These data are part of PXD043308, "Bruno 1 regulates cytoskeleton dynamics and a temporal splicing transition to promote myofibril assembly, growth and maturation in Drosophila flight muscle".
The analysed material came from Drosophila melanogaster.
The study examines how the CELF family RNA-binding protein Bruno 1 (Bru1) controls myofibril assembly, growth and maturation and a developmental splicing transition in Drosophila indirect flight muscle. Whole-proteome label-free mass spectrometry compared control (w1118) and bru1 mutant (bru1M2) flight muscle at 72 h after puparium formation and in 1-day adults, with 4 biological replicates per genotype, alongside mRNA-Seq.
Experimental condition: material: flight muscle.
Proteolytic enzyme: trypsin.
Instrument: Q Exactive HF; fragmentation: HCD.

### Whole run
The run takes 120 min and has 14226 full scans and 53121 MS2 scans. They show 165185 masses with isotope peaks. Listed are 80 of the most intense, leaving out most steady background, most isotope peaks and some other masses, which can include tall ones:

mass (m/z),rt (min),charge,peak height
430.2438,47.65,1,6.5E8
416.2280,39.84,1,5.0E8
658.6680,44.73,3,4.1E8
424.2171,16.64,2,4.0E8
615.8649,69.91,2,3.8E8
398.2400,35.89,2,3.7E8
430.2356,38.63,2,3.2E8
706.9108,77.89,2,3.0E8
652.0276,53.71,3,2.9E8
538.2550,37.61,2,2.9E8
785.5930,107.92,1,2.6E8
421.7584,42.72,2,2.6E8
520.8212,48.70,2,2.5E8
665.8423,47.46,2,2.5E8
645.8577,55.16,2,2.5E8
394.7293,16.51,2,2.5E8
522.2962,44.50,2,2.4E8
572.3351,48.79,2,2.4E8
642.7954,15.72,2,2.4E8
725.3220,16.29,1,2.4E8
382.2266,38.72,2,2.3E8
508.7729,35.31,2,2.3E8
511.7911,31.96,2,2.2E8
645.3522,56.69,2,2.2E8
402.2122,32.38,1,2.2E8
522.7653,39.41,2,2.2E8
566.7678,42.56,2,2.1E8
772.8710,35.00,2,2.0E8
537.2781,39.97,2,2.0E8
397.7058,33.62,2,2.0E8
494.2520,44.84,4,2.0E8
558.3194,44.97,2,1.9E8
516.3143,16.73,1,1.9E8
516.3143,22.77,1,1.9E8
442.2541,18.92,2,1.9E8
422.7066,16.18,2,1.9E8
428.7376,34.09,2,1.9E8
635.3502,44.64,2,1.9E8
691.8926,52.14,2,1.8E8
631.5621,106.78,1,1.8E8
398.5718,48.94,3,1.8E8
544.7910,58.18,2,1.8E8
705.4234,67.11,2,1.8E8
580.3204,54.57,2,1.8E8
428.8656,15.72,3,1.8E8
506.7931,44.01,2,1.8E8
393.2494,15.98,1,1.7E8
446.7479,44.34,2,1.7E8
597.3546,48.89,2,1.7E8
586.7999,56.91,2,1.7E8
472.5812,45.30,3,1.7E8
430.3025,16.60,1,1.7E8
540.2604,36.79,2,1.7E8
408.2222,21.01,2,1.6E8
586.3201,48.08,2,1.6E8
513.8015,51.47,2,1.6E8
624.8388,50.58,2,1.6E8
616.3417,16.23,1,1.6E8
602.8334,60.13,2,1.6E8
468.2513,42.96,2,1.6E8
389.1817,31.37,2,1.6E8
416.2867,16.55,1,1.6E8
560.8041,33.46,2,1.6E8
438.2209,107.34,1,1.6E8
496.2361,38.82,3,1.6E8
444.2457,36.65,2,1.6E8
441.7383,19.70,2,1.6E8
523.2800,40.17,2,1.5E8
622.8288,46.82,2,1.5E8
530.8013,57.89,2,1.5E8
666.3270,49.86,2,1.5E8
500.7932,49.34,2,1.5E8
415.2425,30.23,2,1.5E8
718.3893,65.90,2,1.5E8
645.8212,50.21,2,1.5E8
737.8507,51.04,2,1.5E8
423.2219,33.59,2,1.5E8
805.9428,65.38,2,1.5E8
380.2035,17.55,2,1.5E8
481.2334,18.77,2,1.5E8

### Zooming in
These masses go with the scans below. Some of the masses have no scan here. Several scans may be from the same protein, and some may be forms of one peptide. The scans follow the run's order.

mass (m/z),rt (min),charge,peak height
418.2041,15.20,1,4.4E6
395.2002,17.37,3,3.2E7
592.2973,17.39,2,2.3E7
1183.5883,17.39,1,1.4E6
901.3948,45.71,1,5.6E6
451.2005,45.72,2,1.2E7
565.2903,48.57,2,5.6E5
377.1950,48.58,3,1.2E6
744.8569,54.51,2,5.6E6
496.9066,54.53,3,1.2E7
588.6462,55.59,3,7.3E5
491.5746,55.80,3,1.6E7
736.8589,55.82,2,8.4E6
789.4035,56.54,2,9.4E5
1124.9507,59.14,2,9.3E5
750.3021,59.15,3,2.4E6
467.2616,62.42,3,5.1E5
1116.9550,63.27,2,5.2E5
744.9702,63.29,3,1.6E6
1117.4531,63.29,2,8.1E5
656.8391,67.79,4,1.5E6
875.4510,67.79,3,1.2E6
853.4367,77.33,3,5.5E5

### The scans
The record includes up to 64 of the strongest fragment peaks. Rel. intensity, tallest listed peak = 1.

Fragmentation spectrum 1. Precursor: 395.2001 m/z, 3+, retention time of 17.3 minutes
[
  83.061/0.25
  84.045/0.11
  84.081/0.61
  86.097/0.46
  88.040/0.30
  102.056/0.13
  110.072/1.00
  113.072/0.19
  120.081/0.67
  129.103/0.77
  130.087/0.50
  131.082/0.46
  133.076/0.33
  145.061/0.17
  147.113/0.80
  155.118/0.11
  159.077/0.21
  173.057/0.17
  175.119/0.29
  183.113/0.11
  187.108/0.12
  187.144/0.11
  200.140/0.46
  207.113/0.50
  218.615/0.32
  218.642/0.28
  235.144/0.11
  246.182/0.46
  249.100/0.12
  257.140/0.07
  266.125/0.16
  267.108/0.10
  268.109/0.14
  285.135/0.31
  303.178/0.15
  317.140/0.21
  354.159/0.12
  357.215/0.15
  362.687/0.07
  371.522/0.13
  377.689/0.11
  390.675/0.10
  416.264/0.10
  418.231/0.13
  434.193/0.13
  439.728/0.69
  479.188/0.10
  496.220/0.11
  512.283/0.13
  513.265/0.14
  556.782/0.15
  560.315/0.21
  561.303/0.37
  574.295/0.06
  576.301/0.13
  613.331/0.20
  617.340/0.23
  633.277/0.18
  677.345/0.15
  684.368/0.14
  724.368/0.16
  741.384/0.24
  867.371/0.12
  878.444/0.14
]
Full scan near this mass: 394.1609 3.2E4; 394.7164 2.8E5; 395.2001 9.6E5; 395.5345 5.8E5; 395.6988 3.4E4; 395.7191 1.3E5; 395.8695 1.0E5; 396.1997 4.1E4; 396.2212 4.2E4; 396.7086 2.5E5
Fragment matches:
147.113	y1+ +K
246.182	y2+ +V
512.283	y4+ +HE
613.331	y5+ +T
741.384	y6+ +Q
878.444	y7+ +H
439.728	y7++
513.265	y8++ +F
556.782	y9++ +S
371.522	y9+++
159.077	b2+ +AS
129.103	y1-H2O+
130.087	y1-NH3+
357.215	y3-H2O+
724.368	y6-NH3+
362.687	y6-NH3++
131.082	a2+
496.220	int. QTHE
84.045	Imm-E-H2O
84.081	Imm-K-NH3
102.056	Imm-E
110.072	Imm-H
120.081	Imm-F
What it could be:
* ASFHQTHEVK (0.99)
From: Larval serum protein 1 beta chain (Lsp1beta, P11996)

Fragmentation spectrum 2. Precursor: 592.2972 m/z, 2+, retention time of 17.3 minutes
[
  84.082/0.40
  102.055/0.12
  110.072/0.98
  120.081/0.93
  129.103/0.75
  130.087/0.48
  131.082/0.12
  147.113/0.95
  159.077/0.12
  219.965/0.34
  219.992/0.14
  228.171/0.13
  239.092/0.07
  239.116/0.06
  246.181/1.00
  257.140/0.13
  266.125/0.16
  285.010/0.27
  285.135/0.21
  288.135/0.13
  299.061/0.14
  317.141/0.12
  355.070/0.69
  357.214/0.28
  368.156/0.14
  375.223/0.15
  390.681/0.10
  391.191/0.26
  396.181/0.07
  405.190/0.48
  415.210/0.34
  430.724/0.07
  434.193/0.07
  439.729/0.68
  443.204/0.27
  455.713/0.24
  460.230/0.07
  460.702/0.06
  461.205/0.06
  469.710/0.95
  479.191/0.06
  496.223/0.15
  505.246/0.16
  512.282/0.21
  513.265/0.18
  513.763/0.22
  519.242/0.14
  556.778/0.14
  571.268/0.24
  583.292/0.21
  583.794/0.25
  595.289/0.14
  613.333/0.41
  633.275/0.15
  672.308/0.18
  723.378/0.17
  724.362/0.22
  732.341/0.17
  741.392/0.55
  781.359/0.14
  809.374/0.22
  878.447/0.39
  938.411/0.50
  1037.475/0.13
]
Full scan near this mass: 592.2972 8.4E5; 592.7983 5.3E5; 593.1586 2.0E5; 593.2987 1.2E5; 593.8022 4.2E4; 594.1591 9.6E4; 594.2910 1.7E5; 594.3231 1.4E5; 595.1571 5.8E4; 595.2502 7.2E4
The same neutral mass as scan 1, in a different charge state and at about the same time. The peaks in common include that scan's y2+, y4+, y5+, y6+, y7+, y7++, y8++ and y9++.
Fragment matches:
147.113	y1+ +K
246.181	y2+ +V
375.223	y3+ +E
512.282	y4+ +H
613.333	y5+ +T
741.392	y6+ +Q
878.447	y7+ +H
439.729	y7++
513.265	y8++ +F
556.778	y9++ +S
159.077	b2+ +AS
443.204	b4+ +FH
571.268	b5+ +Q
672.308	b6+ +T
809.374	b7+ +H
405.190	b7++
938.411	b8+ +E
469.710	b8++
1037.475	b9+ +V
519.242	b9++
129.103	y1-H2O+
130.087	y1-NH3+
228.171	y2-H2O+
357.214	y3-H2O+
723.378	y6-H2O+
724.362	y6-NH3+
430.724	y7-H2O++
288.135	b3-H2O+
396.181	b7-H2O++
460.702	b8-H2O++
131.082	a2+
415.210	a4+
583.292	prec-H2O++
239.116	int. TH
257.140	int. FH-CO
266.125	int. HQ
285.135	int. FH
368.156	int. THE
84.082	Imm-K-NH3
102.055	Imm-E
110.072	Imm-H
120.081	Imm-F
461.205	b8-H2O++ iso1
513.763	y8++ iso1
583.794	prec-H2O++ iso1
What it could be:
* ASFHQTHEVK (0.99)
From: Larval serum protein 1 beta chain (Lsp1beta, P11996)

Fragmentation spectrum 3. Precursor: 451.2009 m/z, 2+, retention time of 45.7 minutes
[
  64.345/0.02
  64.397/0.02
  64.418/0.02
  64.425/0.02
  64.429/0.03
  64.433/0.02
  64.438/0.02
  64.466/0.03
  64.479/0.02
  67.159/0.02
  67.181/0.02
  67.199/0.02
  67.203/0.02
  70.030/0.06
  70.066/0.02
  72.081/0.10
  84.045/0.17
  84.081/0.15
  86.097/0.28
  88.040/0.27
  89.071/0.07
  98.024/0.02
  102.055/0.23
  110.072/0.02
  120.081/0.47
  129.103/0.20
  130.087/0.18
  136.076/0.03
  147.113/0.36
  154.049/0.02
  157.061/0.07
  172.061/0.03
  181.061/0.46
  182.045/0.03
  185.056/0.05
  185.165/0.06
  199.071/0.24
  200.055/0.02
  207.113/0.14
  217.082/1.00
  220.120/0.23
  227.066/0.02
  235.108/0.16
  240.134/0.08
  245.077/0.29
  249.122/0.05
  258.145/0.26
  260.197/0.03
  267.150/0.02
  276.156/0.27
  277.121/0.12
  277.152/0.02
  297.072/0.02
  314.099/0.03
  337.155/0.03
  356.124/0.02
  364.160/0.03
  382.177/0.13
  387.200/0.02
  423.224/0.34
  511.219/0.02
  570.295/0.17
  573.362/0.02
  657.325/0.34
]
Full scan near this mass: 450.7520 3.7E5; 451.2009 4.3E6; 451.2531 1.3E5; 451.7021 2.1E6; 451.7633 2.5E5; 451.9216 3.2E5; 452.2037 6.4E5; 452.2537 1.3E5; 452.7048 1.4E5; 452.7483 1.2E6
Fragment matches:
147.113	y1+ +K
276.156	y2+ +E
423.224	y3+ +F
570.295	y4+ +F
657.325	y5+ +S
245.077	b2+ +DE
129.103	y1-H2O+
130.087	y1-NH3+
258.145	y2-H2O+
227.066	b2-H2O+
314.099	b3-H2O+
88.040	a1+
217.082	a2+
207.113	int. SF-CO
235.108	int. SF
249.122	int. FE-CO
277.121	int. FE
382.177	int. SFF
511.219	int. ESFF
84.045	Imm-E-H2O
84.081	Imm-K-NH3
102.055	Imm-E
120.081	Imm-F
What it could be:
* DESFFEK (0.99)
From: RH04289p (SdhC, Q8MYW1)

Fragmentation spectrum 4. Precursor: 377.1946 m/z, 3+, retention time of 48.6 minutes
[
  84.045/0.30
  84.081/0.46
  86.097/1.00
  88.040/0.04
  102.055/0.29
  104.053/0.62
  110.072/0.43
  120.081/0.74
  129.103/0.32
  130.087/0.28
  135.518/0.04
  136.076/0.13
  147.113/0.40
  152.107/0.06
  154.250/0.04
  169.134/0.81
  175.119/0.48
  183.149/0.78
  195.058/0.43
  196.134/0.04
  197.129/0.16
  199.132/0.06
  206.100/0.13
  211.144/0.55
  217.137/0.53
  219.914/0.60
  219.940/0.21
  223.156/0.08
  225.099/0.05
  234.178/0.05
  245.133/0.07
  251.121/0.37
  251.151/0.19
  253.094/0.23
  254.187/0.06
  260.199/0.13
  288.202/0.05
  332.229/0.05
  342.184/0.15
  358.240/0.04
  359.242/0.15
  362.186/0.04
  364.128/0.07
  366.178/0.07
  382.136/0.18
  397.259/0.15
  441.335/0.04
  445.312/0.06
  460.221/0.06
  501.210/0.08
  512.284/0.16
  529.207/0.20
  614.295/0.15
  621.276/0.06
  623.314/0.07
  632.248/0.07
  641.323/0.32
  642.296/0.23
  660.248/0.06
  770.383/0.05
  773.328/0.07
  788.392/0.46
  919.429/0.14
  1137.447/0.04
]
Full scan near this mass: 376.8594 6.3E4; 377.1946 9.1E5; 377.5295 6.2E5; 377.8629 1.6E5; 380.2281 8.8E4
Fragment matches:
147.113	y1+ +K
260.199	y2+ +I
397.259	y3+ +H
199.132	y3++
512.284	y4+ +D
641.323	y5+ +E
788.392	y6+ +F
919.429	y7+ +M
460.221	y7++
211.144	b2+ +PL
342.184	b3+ +M
129.103	y1-H2O+
130.087	y1-NH3+
623.314	y5-H2O+
770.383	y6-H2O+
183.149	a2+
217.137	int. LM-CO
223.156	int. HI-CO
225.099	int. DH-CO
245.133	int. LM
251.151	int. HI
253.094	int. DH
364.128	int. EDH-H2O
366.178	int. DHI
382.136	int. EDH
529.207	int. FEDH
84.045	Imm-E-H2O
84.081	Imm-K-NH3
86.097	Imm-L/I
88.040	Imm-D
102.055	Imm-E
104.053	Imm-M
110.072	Imm-H
120.081	Imm-F
What it could be:
* PLMFEDHIK (0.99)
From: Larval serum protein 1 beta chain (Lsp1beta, P11996)

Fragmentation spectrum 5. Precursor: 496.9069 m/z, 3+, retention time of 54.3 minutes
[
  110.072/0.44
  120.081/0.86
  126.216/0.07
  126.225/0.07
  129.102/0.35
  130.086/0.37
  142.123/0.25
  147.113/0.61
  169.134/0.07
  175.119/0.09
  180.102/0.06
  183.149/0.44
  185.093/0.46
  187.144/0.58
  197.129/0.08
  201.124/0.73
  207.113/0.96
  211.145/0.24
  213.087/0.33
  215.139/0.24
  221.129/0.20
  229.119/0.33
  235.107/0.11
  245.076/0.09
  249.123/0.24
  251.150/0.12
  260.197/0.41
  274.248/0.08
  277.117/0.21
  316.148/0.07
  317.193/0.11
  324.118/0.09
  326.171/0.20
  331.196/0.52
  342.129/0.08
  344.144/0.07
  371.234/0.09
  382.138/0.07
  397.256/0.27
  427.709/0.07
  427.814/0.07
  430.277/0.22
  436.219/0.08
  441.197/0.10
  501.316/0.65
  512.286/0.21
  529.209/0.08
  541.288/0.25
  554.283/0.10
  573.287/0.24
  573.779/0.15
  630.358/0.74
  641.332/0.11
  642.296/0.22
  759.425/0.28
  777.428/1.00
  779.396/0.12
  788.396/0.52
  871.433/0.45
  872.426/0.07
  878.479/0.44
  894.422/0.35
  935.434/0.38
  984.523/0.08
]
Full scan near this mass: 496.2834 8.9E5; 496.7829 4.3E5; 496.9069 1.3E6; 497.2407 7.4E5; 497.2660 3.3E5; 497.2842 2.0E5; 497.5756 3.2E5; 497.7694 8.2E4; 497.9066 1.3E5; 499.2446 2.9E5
Compared with scan 4, this peptide measures about 359.14 Da heavier. Shared peaks include scan 4's y1+, y2+, y3+, y4+, y5+ and y6+.
Fragment matches:
147.113	y1+ +K
260.197	y2+ +I
397.256	y3+ +H
512.286	y4+ +D
641.332	y5+ +E
788.396	y6+ +F
935.434	y7+ +M[+15.9949]
573.287	y9++ +PL
229.119	b2+ +VE
344.144	b3+ +D
441.197	b4+ +P
554.283	b5+ +L
129.102	y1-H2O+
130.086	y1-NH3+
871.433	y7-CH4SO+
984.523	y8-CH4SO+
541.288	y9-CH4SO++
201.124	a2+
316.148	a3+
324.118	int. EDP-H2O
326.171	int. DPL
342.129	int. EDP
382.138	int. EDH
529.209	int. FEDH
110.072	Imm-H
120.081	Imm-F
What it could be:
* VEDPLM[+15.9949]FEDHIK (0.99)
From: Larval serum protein 1 beta chain (Lsp1beta, P11996)
Another precursor seems to contribute: ITFEALAAR, 2+, precursor 496.28. Ions: y1+ 175.119, b2+ 215.139, y3+ 317.193, y4+ 430.277, y5+ 501.316, y6+ 630.358, y7+ 777.428, y8+ 878.479

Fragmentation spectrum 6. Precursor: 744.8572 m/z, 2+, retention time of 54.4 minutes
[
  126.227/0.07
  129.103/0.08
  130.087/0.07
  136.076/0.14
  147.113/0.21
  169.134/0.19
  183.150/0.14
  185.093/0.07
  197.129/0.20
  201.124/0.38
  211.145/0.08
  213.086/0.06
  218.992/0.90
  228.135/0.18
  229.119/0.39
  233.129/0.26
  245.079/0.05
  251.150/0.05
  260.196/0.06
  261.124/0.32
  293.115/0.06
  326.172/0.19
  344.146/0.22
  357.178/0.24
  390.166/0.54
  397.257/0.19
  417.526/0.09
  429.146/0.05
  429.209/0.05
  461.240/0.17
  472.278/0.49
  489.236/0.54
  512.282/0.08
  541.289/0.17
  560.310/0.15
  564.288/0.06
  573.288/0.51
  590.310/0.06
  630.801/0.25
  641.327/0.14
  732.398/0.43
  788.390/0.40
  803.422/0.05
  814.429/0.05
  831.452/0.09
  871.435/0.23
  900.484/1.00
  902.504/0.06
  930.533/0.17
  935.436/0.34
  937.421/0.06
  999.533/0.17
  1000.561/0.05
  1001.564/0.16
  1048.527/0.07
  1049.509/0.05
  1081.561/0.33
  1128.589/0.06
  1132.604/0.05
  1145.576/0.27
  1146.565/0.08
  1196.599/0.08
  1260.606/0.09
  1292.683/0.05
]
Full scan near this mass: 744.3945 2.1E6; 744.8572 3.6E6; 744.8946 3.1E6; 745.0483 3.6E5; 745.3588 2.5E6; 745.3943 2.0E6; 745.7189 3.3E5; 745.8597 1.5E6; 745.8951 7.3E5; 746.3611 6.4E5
Same neutral mass as scan 5, in a different charge state and at about the same time. The peaks in common include scan 5's y1+, y2+, y3+, y4+, y5+, y6+, y7+ and y9++.
Fragment matches:
147.113	y1+ +K
260.196	y2+ +I
397.257	y3+ +H
512.282	y4+ +D
641.327	y5+ +E
788.390	y6+ +F
935.436	y7+ +M[+15.9949]
1048.527	y8+ +L
1145.576	y9+ +P
573.288	y9++
1260.606	y10+ +D
630.801	y10++
229.119	b2+ +VE
344.146	b3+ +D
129.103	y1-H2O+
130.087	y1-NH3+
871.435	y7-CH4SO+
541.289	y9-CH4SO++
564.288	y9-H2O++
1196.599	y10-CH4SO+
201.124	a2+
326.172	int. DPL
What it could be:
* VEDPLM[+15.9949]FEDHIK (0.99)
From: Larval serum protein 1 beta chain (Lsp1beta, P11996)
Another precursor seems to contribute: VPYEVPAPYPVEK, 2+, precursor 744.39. Ions: b2+ 197.129, y4+ 472.278, b4+ 489.236, y6+ 732.398, y8+ 900.484, y10+ 1128.589

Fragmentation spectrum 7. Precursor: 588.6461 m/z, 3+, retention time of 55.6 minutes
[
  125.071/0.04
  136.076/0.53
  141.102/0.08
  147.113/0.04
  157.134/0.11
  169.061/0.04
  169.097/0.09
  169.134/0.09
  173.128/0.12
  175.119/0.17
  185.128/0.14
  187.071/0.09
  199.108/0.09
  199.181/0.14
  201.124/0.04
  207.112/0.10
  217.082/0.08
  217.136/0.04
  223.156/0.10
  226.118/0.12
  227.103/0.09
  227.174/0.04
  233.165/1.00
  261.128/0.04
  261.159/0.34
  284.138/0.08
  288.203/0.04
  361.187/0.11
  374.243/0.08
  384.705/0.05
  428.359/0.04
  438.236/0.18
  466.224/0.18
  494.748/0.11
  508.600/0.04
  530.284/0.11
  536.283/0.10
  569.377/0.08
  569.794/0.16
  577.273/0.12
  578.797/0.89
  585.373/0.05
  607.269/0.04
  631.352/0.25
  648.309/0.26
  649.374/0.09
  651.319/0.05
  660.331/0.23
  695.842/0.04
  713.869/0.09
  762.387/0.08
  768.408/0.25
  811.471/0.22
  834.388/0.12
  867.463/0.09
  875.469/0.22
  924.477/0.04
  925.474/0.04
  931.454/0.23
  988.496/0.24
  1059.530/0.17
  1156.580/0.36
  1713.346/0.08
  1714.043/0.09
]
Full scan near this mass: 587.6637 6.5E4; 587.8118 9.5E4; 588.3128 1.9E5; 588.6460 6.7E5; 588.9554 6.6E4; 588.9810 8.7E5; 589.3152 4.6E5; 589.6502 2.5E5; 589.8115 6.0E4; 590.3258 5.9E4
Fragment matches:
175.119	y1+ +R
288.203	y2+ +I
631.352	y6+
768.408	y7+ +H
384.705	y7++
988.496	y9+ +GY
494.748	y9++
1059.530	y10+ +A
1156.580	y11+ +P
578.797	y11++
660.331	y12++ +Y
695.842	y13++ +A
261.159	b2+ +FI
374.243	b3+ +I
569.794	y11-H2O++
651.319	y12-H2O++
233.165	a2+
141.102	int. PA-CO
157.134	int. IA-CO
169.097	int. PA
185.128	int. IA
199.181	int. II-CO
226.118	int. PAG
227.174	int. II
136.076	Imm-Y
What it could be:
* FIIAYPAGYHTANGIR (0.99)
From: RH04289p (SdhC, Q8MYW1)

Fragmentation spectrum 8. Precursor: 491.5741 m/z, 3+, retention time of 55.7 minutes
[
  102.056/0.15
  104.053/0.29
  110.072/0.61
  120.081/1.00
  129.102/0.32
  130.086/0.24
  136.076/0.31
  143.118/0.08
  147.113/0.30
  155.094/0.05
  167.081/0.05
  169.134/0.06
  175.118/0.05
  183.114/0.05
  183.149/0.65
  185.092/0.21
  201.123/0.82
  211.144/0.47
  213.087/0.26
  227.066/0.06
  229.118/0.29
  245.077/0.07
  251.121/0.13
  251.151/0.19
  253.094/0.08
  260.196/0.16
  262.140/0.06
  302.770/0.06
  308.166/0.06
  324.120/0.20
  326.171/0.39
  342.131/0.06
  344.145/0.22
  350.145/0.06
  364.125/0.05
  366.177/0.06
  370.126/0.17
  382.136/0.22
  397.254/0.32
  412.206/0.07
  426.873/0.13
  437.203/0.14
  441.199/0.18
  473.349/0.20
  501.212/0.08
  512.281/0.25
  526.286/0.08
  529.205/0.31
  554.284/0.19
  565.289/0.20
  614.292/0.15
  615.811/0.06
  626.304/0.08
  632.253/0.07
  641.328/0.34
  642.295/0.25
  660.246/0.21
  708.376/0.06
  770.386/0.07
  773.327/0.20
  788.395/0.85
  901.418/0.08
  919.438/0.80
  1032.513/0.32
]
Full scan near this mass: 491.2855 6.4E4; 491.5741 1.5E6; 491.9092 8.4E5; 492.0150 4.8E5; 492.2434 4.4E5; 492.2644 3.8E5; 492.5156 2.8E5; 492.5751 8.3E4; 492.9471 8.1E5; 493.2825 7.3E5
Against scan 5, the neutral mass is about 16.00 Da lighter. Recurring here: that scan's b4+, b5+, y1+, y2+, y3+, y4+, y5+ and y6+. Moved by the same mass, divided by the ion's charge: scan 5's y7+ to 919.438, y9++ to 565.289.
Fragment matches:
147.113	y1+ +K
260.196	y2+ +I
397.254	y3+ +H
512.281	y4+ +D
641.328	y5+ +E
788.395	y6+ +F
919.438	y7+ +M
1032.513	y8+ +L
565.289	y9++ +P
229.118	b2+ +VE
344.145	b3+ +D
441.199	b4+ +P
554.284	b5+ +L
129.102	y1-H2O+
130.086	y1-NH3+
770.386	y6-H2O+
901.418	y7-H2O+
614.292	y10-NH3++
201.123	a2+
526.286	a5+
183.149	int. PL-CO
185.092	int. DP-CO
211.144	int. PL
213.087	int. DP
227.066	int. ED-H2O
245.077	int. ED
251.151	int. HI
253.094	int. DH
324.120	int. EDP-H2O
326.171	int. DPL
342.131	int. EDP
364.125	int. EDH-H2O
366.177	int. DHI
382.136	int. EDH
529.205	int. FEDH
102.056	Imm-E
104.053	Imm-M
110.072	Imm-H
120.081	Imm-F
What it could be:
* VEDPLMFEDHIK (0.99)
From: Larval serum protein 1 beta chain (Lsp1beta, P11996)

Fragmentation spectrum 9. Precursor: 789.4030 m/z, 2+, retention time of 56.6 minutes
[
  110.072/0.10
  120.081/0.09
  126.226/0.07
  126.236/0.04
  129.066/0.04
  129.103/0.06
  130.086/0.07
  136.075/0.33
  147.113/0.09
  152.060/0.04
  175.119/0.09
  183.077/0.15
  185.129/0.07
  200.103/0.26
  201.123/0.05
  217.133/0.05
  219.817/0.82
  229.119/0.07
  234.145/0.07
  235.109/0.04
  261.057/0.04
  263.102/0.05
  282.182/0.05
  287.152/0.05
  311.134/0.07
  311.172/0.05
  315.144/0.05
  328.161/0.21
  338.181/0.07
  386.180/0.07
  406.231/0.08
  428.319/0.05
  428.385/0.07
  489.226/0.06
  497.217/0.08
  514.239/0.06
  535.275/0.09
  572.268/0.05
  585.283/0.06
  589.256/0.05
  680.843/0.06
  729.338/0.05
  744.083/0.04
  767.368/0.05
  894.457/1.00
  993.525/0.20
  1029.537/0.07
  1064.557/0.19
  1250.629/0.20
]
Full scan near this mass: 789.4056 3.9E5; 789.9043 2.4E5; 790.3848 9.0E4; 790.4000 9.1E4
Fragment matches:
147.113	y1+ +K
406.231	y4+ +TSA
535.275	y5+ +E
894.457	y8+ +PYV
993.525	y9+ +V
1064.557	y10+ +A
1250.629	y11+ +W
200.103	b2+ +AQ
328.161	b3+ +Q
514.239	b4+ +W
585.283	b5+ +A
129.103	y1-H2O+
130.086	y1-NH3+
201.123	y2-NH3+
680.843	y12-H2O++
183.077	b2-NH3+
311.134	b3-NH3+
497.217	b4-NH3+
229.119	int. VE
287.152	int. QW-CO
315.144	int. QW
386.180	int. QWA
136.075	Imm-Y
What it could be:
* AQQWAVPYVETSAK (0.99)
From: Ras-related protein Ral-a (Rala, P48555)

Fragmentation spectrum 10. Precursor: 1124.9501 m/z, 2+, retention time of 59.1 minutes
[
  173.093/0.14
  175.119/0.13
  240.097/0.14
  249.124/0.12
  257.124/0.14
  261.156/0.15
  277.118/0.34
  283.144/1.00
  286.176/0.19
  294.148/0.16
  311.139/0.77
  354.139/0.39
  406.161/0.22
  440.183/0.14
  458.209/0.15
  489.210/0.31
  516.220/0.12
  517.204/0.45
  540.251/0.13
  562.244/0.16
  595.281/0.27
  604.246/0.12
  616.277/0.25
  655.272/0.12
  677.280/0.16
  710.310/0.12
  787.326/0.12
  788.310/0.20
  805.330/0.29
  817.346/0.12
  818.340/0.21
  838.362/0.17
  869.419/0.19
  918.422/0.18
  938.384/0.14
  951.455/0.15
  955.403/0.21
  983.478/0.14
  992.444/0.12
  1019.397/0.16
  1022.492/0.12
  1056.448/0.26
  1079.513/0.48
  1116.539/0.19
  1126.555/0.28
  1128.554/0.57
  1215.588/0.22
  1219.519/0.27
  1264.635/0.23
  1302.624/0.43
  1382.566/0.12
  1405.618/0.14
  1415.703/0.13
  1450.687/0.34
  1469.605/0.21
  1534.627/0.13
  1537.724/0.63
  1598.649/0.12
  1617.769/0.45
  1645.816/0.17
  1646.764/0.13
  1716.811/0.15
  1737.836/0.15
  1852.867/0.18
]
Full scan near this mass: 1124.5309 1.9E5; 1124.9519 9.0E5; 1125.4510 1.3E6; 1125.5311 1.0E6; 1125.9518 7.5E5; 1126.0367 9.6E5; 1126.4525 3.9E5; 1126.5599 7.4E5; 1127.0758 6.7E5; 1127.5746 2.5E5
Fragment matches:
294.148	y2+ +M[+15.9949]K
604.246	y4+ +M[+15.9949]Y
1019.397	y7+ +HYD
311.139	b2+ +FY
458.209	b3+ +F
277.118	y2-NH3+
440.183	y3-NH3+
540.251	y4-CH4SO+
655.272	y5-CH4SO+
818.340	y6-CH4SO+
955.403	y7-CH4SO+
1056.448	y8-CH4SO+
1382.566	y10-CH4SO+
1469.605	y11-CH4SO+
1598.649	y12-CH4SO+
283.144	a2+
What it could be:
* FYFEESYYTHYDM[+15.9949]YM[+15.9949]K (0.90)
From: Larval serum protein 1 beta chain (Lsp1beta, P11996)
Another precursor seems to contribute: QQNYVSDISSPLIQDEGDNK, 2+, precursor 1125.53. Ions: b2+ 257.124, y2+ 261.156, y5+ 562.244, y7+ 805.330, y8+ 918.422, y10+ 1128.554, y11+ 1215.588, y12+ 1302.624, y13+ 1415.703, y15+ 1617.769

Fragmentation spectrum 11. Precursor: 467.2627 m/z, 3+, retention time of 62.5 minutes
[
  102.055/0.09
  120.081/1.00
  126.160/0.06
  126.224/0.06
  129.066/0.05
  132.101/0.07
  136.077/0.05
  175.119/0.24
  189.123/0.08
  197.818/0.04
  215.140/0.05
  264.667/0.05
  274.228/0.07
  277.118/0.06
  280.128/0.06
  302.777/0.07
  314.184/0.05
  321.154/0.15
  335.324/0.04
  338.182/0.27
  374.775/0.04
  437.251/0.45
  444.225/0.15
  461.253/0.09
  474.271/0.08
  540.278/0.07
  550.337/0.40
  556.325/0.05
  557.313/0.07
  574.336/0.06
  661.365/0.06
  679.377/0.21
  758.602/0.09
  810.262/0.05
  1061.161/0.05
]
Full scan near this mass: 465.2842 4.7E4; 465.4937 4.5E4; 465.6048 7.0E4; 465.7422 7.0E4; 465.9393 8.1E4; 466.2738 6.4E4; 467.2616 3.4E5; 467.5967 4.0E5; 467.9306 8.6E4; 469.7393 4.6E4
Fragment matches:
175.119	y1+ +R
338.182	y2+ +Y
437.251	y3+ +V
550.337	y4+ +I
679.377	y5+ +E
314.184	b2+ +QK[+57.0215]
461.253	b3+ +F
574.336	b4+ +L
321.154	y2-NH3+
661.365	y5-H2O+
444.225	b3-NH3+
556.325	b4-H2O+
557.313	b4-NH3+
277.118	int. FE
102.055	Imm-E
120.081	Imm-F
136.077	Imm-Y
What it could be:
* QK[+57.0215]FLFEIVYR (0.70)
From: Larval serum protein 1 beta chain (Lsp1beta, P11996) (or a close relative), if the peptide is right

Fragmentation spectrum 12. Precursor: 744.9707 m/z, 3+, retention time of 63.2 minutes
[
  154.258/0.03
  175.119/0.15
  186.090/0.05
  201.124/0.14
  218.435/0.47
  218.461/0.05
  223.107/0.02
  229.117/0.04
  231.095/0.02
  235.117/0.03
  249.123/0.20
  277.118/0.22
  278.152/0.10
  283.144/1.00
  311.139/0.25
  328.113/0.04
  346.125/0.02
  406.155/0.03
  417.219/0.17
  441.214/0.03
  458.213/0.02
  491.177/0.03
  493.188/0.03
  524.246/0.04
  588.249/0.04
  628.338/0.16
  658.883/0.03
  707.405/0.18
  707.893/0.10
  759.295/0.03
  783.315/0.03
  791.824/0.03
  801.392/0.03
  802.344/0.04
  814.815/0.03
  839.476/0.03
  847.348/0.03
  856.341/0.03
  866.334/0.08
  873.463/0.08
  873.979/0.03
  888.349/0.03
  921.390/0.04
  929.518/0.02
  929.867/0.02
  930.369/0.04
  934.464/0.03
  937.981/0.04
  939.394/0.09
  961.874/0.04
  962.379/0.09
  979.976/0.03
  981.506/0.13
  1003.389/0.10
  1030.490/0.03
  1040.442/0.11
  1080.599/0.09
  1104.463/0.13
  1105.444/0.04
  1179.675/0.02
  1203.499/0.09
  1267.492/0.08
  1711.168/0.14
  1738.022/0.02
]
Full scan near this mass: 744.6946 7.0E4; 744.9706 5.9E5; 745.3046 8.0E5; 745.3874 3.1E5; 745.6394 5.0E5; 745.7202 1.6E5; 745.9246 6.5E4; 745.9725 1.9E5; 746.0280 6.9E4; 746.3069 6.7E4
Against scan 10, the neutral mass is about 16.00 Da lighter. Shared peaks include that scan's b2+ and b3+. Moved by the same mass: that scan's y2+ to 278.152, y4+ to 588.249, y7+ to 1003.389.
Fragment matches:
278.152	y2+ +MK
441.214	y3+ +Y
588.249	y4+ +M[+15.9949]
866.334	y6+ +YD
1003.389	y7+ +H
1104.463	y8+ +T
1267.492	y9+ +Y
759.295	y11++ +SY
888.349	y13++ +EE
961.874	y14++ +F
311.139	b2+ +FY
458.213	b3+ +F
802.344	y6-CH4SO+
939.394	y7-CH4SO+
493.188	y7-H2O++
1040.442	y8-CH4SO+
1203.499	y9-CH4SO+
814.815	y12-H2O++
856.341	y13-CH4SO++
283.144	a2+
328.113	int. EES-H2O
346.125	int. EES
406.155	int. FEE
What it could be:
* FYFEESYYTHYDM[+15.9949]YMK (0.99)
From: Larval serum protein 1 beta chain (Lsp1beta, P11996)

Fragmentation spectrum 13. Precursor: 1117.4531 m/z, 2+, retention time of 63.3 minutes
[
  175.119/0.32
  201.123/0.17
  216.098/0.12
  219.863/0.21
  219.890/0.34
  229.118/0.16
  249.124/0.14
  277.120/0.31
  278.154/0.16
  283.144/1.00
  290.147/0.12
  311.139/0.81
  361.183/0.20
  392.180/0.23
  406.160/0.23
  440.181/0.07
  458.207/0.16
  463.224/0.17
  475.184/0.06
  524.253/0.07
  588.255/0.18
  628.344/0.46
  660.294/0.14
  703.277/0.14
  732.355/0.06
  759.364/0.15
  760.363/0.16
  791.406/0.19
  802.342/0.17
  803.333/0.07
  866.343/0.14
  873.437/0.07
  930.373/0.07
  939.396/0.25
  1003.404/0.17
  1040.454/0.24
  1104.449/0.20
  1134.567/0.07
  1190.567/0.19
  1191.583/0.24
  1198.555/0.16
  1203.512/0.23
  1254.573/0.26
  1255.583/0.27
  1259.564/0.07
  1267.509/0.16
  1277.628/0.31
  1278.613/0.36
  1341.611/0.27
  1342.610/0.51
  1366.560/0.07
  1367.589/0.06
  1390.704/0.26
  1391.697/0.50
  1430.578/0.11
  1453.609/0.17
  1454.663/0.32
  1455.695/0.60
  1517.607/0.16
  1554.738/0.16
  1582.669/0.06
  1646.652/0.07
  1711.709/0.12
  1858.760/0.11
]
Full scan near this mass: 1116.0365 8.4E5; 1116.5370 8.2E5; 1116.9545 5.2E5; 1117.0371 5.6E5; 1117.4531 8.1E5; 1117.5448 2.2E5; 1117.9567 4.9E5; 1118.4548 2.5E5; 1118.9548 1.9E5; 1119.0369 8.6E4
Fragment matches:
278.154	y2+ +MK
588.255	y4+ +M[+15.9949]Y
703.277	y5+ +D
866.343	y6+ +Y
1003.404	y7+ +H
1104.449	y8+ +T
1267.509	y9+ +Y
1430.578	y10+ +Y
1517.607	y11+ +S
1646.652	y12+ +E
311.139	b2+ +FY
458.207	b3+ +F
524.253	y4-CH4SO+
802.342	y6-CH4SO+
1040.454	y8-CH4SO+
1203.512	y9-CH4SO+
1453.609	y11-CH4SO+
1858.760	y14-CH4SO+
283.144	a2+
406.160	int. FEE
440.181	int. YFE
What it could be:
* FYFEESYYTHYDM[+15.9949]YMK as its M+1 isotope (0.90)
* FYFEESYYTHYDMYM[+15.9949]K as its M+1 isotope (0.10)
Positional isomers that this scan does not fully resolve.
From: Larval serum protein 1 beta chain (Lsp1beta, P11996)

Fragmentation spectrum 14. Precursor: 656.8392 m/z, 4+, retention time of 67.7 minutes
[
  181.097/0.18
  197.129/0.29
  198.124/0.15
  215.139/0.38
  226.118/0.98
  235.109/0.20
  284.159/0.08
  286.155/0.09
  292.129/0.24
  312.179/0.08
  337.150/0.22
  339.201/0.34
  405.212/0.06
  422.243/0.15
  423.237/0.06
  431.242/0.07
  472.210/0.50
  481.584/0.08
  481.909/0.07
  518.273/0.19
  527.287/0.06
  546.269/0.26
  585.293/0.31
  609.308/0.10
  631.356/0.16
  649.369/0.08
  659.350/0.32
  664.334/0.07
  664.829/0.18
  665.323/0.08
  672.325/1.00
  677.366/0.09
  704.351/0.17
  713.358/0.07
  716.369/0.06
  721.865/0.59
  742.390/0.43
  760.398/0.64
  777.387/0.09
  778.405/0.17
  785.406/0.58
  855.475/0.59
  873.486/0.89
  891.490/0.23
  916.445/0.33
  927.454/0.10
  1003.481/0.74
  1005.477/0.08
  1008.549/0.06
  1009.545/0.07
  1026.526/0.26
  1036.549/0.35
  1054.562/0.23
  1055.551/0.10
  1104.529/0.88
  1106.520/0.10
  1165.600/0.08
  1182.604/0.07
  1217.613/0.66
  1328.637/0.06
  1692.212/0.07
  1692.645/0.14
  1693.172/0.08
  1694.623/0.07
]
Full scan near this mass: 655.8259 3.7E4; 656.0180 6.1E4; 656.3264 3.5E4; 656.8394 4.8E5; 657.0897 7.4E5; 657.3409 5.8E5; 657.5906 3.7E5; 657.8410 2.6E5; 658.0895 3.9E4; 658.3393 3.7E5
Fragment matches:
312.179	y2+ +HR
472.210	y3+ +C[+57.0215]
585.293	y4+ +I
672.325	y5+ +S
785.406	y6+ +L
916.445	y7+ +M
1003.481	y8+ +S
1104.529	y9+ +T
1217.613	y10+ +L
609.308	y10++
721.865	y12++ +PQ
481.584	y12+++
677.366	b6+
778.405	b7+ +T
891.490	b8+ +I
1054.562	b9+ +Y
1182.604	b10+ +Q
1328.637	y11-NH3+
664.334	y11-H2O++
664.829	y11-NH3++
713.358	y12-NH3++
777.387	y13-NH3++
546.269	b5-H2O+
659.350	b6-H2O+
760.398	b7-H2O+
873.486	b8-H2O+
1036.549	b9-H2O+
1165.600	b10-NH3+
215.139	a2+
649.369	a6+
198.124	int. QP-CO
226.118	int. QP
292.129	int. YQ
339.201	int. PQL
405.212	int. IYQ
What it could be:
* ELSPHLTIYQPQLTSMLSIC[+57.0215]HR (0.99)
From: RH04289p (SdhC, Q8MYW1)

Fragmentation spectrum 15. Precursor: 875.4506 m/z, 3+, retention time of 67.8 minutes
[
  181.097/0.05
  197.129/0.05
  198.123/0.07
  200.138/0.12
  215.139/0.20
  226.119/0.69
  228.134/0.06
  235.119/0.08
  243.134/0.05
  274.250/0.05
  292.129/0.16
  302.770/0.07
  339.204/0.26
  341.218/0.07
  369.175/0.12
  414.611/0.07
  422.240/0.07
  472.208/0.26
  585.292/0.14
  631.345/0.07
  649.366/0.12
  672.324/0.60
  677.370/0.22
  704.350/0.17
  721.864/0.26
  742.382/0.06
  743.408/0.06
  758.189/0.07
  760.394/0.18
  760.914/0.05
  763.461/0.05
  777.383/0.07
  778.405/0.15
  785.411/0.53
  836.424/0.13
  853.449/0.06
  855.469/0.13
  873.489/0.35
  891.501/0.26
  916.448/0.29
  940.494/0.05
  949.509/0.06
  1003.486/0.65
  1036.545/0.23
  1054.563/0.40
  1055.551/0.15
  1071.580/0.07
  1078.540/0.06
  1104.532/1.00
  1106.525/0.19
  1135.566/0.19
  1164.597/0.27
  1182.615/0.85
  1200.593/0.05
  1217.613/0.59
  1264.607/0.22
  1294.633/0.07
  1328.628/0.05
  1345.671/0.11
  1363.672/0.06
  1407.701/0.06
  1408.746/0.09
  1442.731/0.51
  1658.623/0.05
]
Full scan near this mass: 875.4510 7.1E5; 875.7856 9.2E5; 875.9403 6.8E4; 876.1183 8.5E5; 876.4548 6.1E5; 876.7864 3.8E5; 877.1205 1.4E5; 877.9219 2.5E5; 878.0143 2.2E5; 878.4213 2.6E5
The same neutral mass as scan 14, in a different charge state and at about the same time. Shared peaks include scan 14's y4+, y5+, y6+, y7+, y8+, y9+, y10+ and y12++.
Fragment matches:
472.208	y3+ +C[+57.0215]HR
585.292	y4+ +I
672.324	y5+ +S
785.411	y6+ +L
916.448	y7+ +M
1003.486	y8+ +S
1104.532	y9+ +T
1217.613	y10+ +L
1345.671	y11+ +Q
1442.731	y12+ +P
721.864	y12++
243.134	b2+ +EL
677.370	b6+
778.405	b7+ +T
891.501	b8+ +I
1054.563	b9+ +Y
1182.615	b10+ +Q
760.914	b13++ +PQL
1200.593	y10-NH3+
1328.628	y11-NH3+
777.383	y13-NH3++
760.394	b7-H2O+
873.489	b8-H2O+
1036.545	b9-H2O+
1164.597	b10-H2O+
215.139	a2+
649.366	a6+
198.123	int. QP-CO
226.119	int. QP
235.119	int. PH
292.129	int. YQ
339.204	int. PQL
What it could be:
* ELSPHLTIYQPQLTSMLSIC[+57.0215]HR (0.99)
From: RH04289p (SdhC, Q8MYW1)

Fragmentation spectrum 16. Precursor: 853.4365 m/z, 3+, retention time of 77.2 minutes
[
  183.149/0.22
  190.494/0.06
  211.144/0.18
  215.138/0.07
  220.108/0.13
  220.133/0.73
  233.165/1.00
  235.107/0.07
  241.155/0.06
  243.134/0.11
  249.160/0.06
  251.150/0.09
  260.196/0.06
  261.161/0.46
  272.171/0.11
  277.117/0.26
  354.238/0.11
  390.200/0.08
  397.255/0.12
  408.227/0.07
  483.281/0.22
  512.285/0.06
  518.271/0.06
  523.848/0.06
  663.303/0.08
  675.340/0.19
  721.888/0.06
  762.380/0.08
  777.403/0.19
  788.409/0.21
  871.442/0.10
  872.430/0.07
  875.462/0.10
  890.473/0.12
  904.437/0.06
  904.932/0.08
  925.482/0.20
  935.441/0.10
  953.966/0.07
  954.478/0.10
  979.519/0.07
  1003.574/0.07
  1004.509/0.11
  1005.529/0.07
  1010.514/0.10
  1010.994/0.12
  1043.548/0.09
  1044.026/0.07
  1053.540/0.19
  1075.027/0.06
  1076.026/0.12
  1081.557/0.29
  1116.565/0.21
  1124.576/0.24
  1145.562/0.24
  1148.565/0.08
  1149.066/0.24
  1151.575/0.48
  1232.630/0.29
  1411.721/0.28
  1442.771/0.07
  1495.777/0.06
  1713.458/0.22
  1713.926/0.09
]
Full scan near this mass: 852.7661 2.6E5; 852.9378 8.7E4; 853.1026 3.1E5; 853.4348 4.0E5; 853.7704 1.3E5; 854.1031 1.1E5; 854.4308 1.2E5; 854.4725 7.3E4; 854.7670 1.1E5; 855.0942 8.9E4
Fragment matches:
260.196	y2+ +IK
397.255	y3+ +H
512.285	y4+ +D
788.409	y6+ +FE
935.441	y7+ +M[+15.9949]
1145.562	y9+ +PL
904.437	y14++
953.966	y15++ +V
1010.514	y16++ +I
1075.027	y17++ +E
1148.565	y18++ +F
261.161	b2+ +FL
408.227	b3+ +F
1411.721	b11+
1149.066	b18++
1116.565	y18-CH4SO++
233.165	a2+
390.200	int. LFE
904.932	y14++ iso1
What it could be:
* FLFEIVYRVEDPLM[+15.9949]FEDHIK as its M+2 isotope (0.99)
From: Larval serum protein 1 beta chain (Lsp1beta, P11996)

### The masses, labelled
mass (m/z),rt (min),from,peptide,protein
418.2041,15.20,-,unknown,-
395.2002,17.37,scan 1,ASFHQTHEVK,Lsp1beta
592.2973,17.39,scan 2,ASFHQTHEVK,Lsp1beta
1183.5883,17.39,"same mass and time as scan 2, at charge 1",ASFHQTHEVK,Lsp1beta
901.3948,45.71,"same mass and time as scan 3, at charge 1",DESFFEK,SdhC
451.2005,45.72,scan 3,DESFFEK,SdhC
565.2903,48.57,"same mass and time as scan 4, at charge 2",PLMFEDHIK,Lsp1beta
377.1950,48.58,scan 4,PLMFEDHIK,Lsp1beta
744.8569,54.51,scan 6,VEDPLM[+15.9949]FEDHIK,Lsp1beta
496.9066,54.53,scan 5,VEDPLM[+15.9949]FEDHIK,Lsp1beta
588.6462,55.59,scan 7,FIIAYPAGYHTANGIR,SdhC
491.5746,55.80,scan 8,VEDPLMFEDHIK,Lsp1beta
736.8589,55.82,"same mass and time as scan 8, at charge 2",VEDPLMFEDHIK,Lsp1beta
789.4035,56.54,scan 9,AQQWAVPYVETSAK,Rala
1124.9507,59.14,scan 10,FYFEESYYTHYDM[+15.9949]YM[+15.9949]K,Lsp1beta
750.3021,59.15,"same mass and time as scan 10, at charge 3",FYFEESYYTHYDM[+15.9949]YM[+15.9949]K,Lsp1beta
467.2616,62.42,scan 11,QK[+57.0215]FLFEIVYR (uncertain),"Lsp1beta (or a close relative), if the peptide is right"
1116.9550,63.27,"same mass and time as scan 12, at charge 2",FYFEESYYTHYDM[+15.9949]YMK,Lsp1beta
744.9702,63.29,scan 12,FYFEESYYTHYDM[+15.9949]YMK,Lsp1beta
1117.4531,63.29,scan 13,FYFEESYYTHYDM[+15.9949]YMK as its M+1 isotope (site uncertain),Lsp1beta
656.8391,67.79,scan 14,ELSPHLTIYQPQLTSMLSIC[+57.0215]HR,SdhC
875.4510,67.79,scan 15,ELSPHLTIYQPQLTSMLSIC[+57.0215]HR,SdhC
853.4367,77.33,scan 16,FLFEIVYRVEDPLM[+15.9949]FEDHIK as its M+2 isotope,Lsp1beta

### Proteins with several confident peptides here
- Scans 1, 2, 4, 5, 6, 8, 10, 12, 13 and 16: 5 peptides of Larval serum protein 1 beta chain (Lsp1beta, P11996). These scans cover residues 17-26, 38-57 and 62-77 of its 789 residues. Scan 11 may belong here too.
- Scans 3, 7, 14 and 15: 3 peptides of RH04289p (SdhC, Q8MYW1). These scans cover residues 40-46, 53-74 and 120-135 of its 171 residues.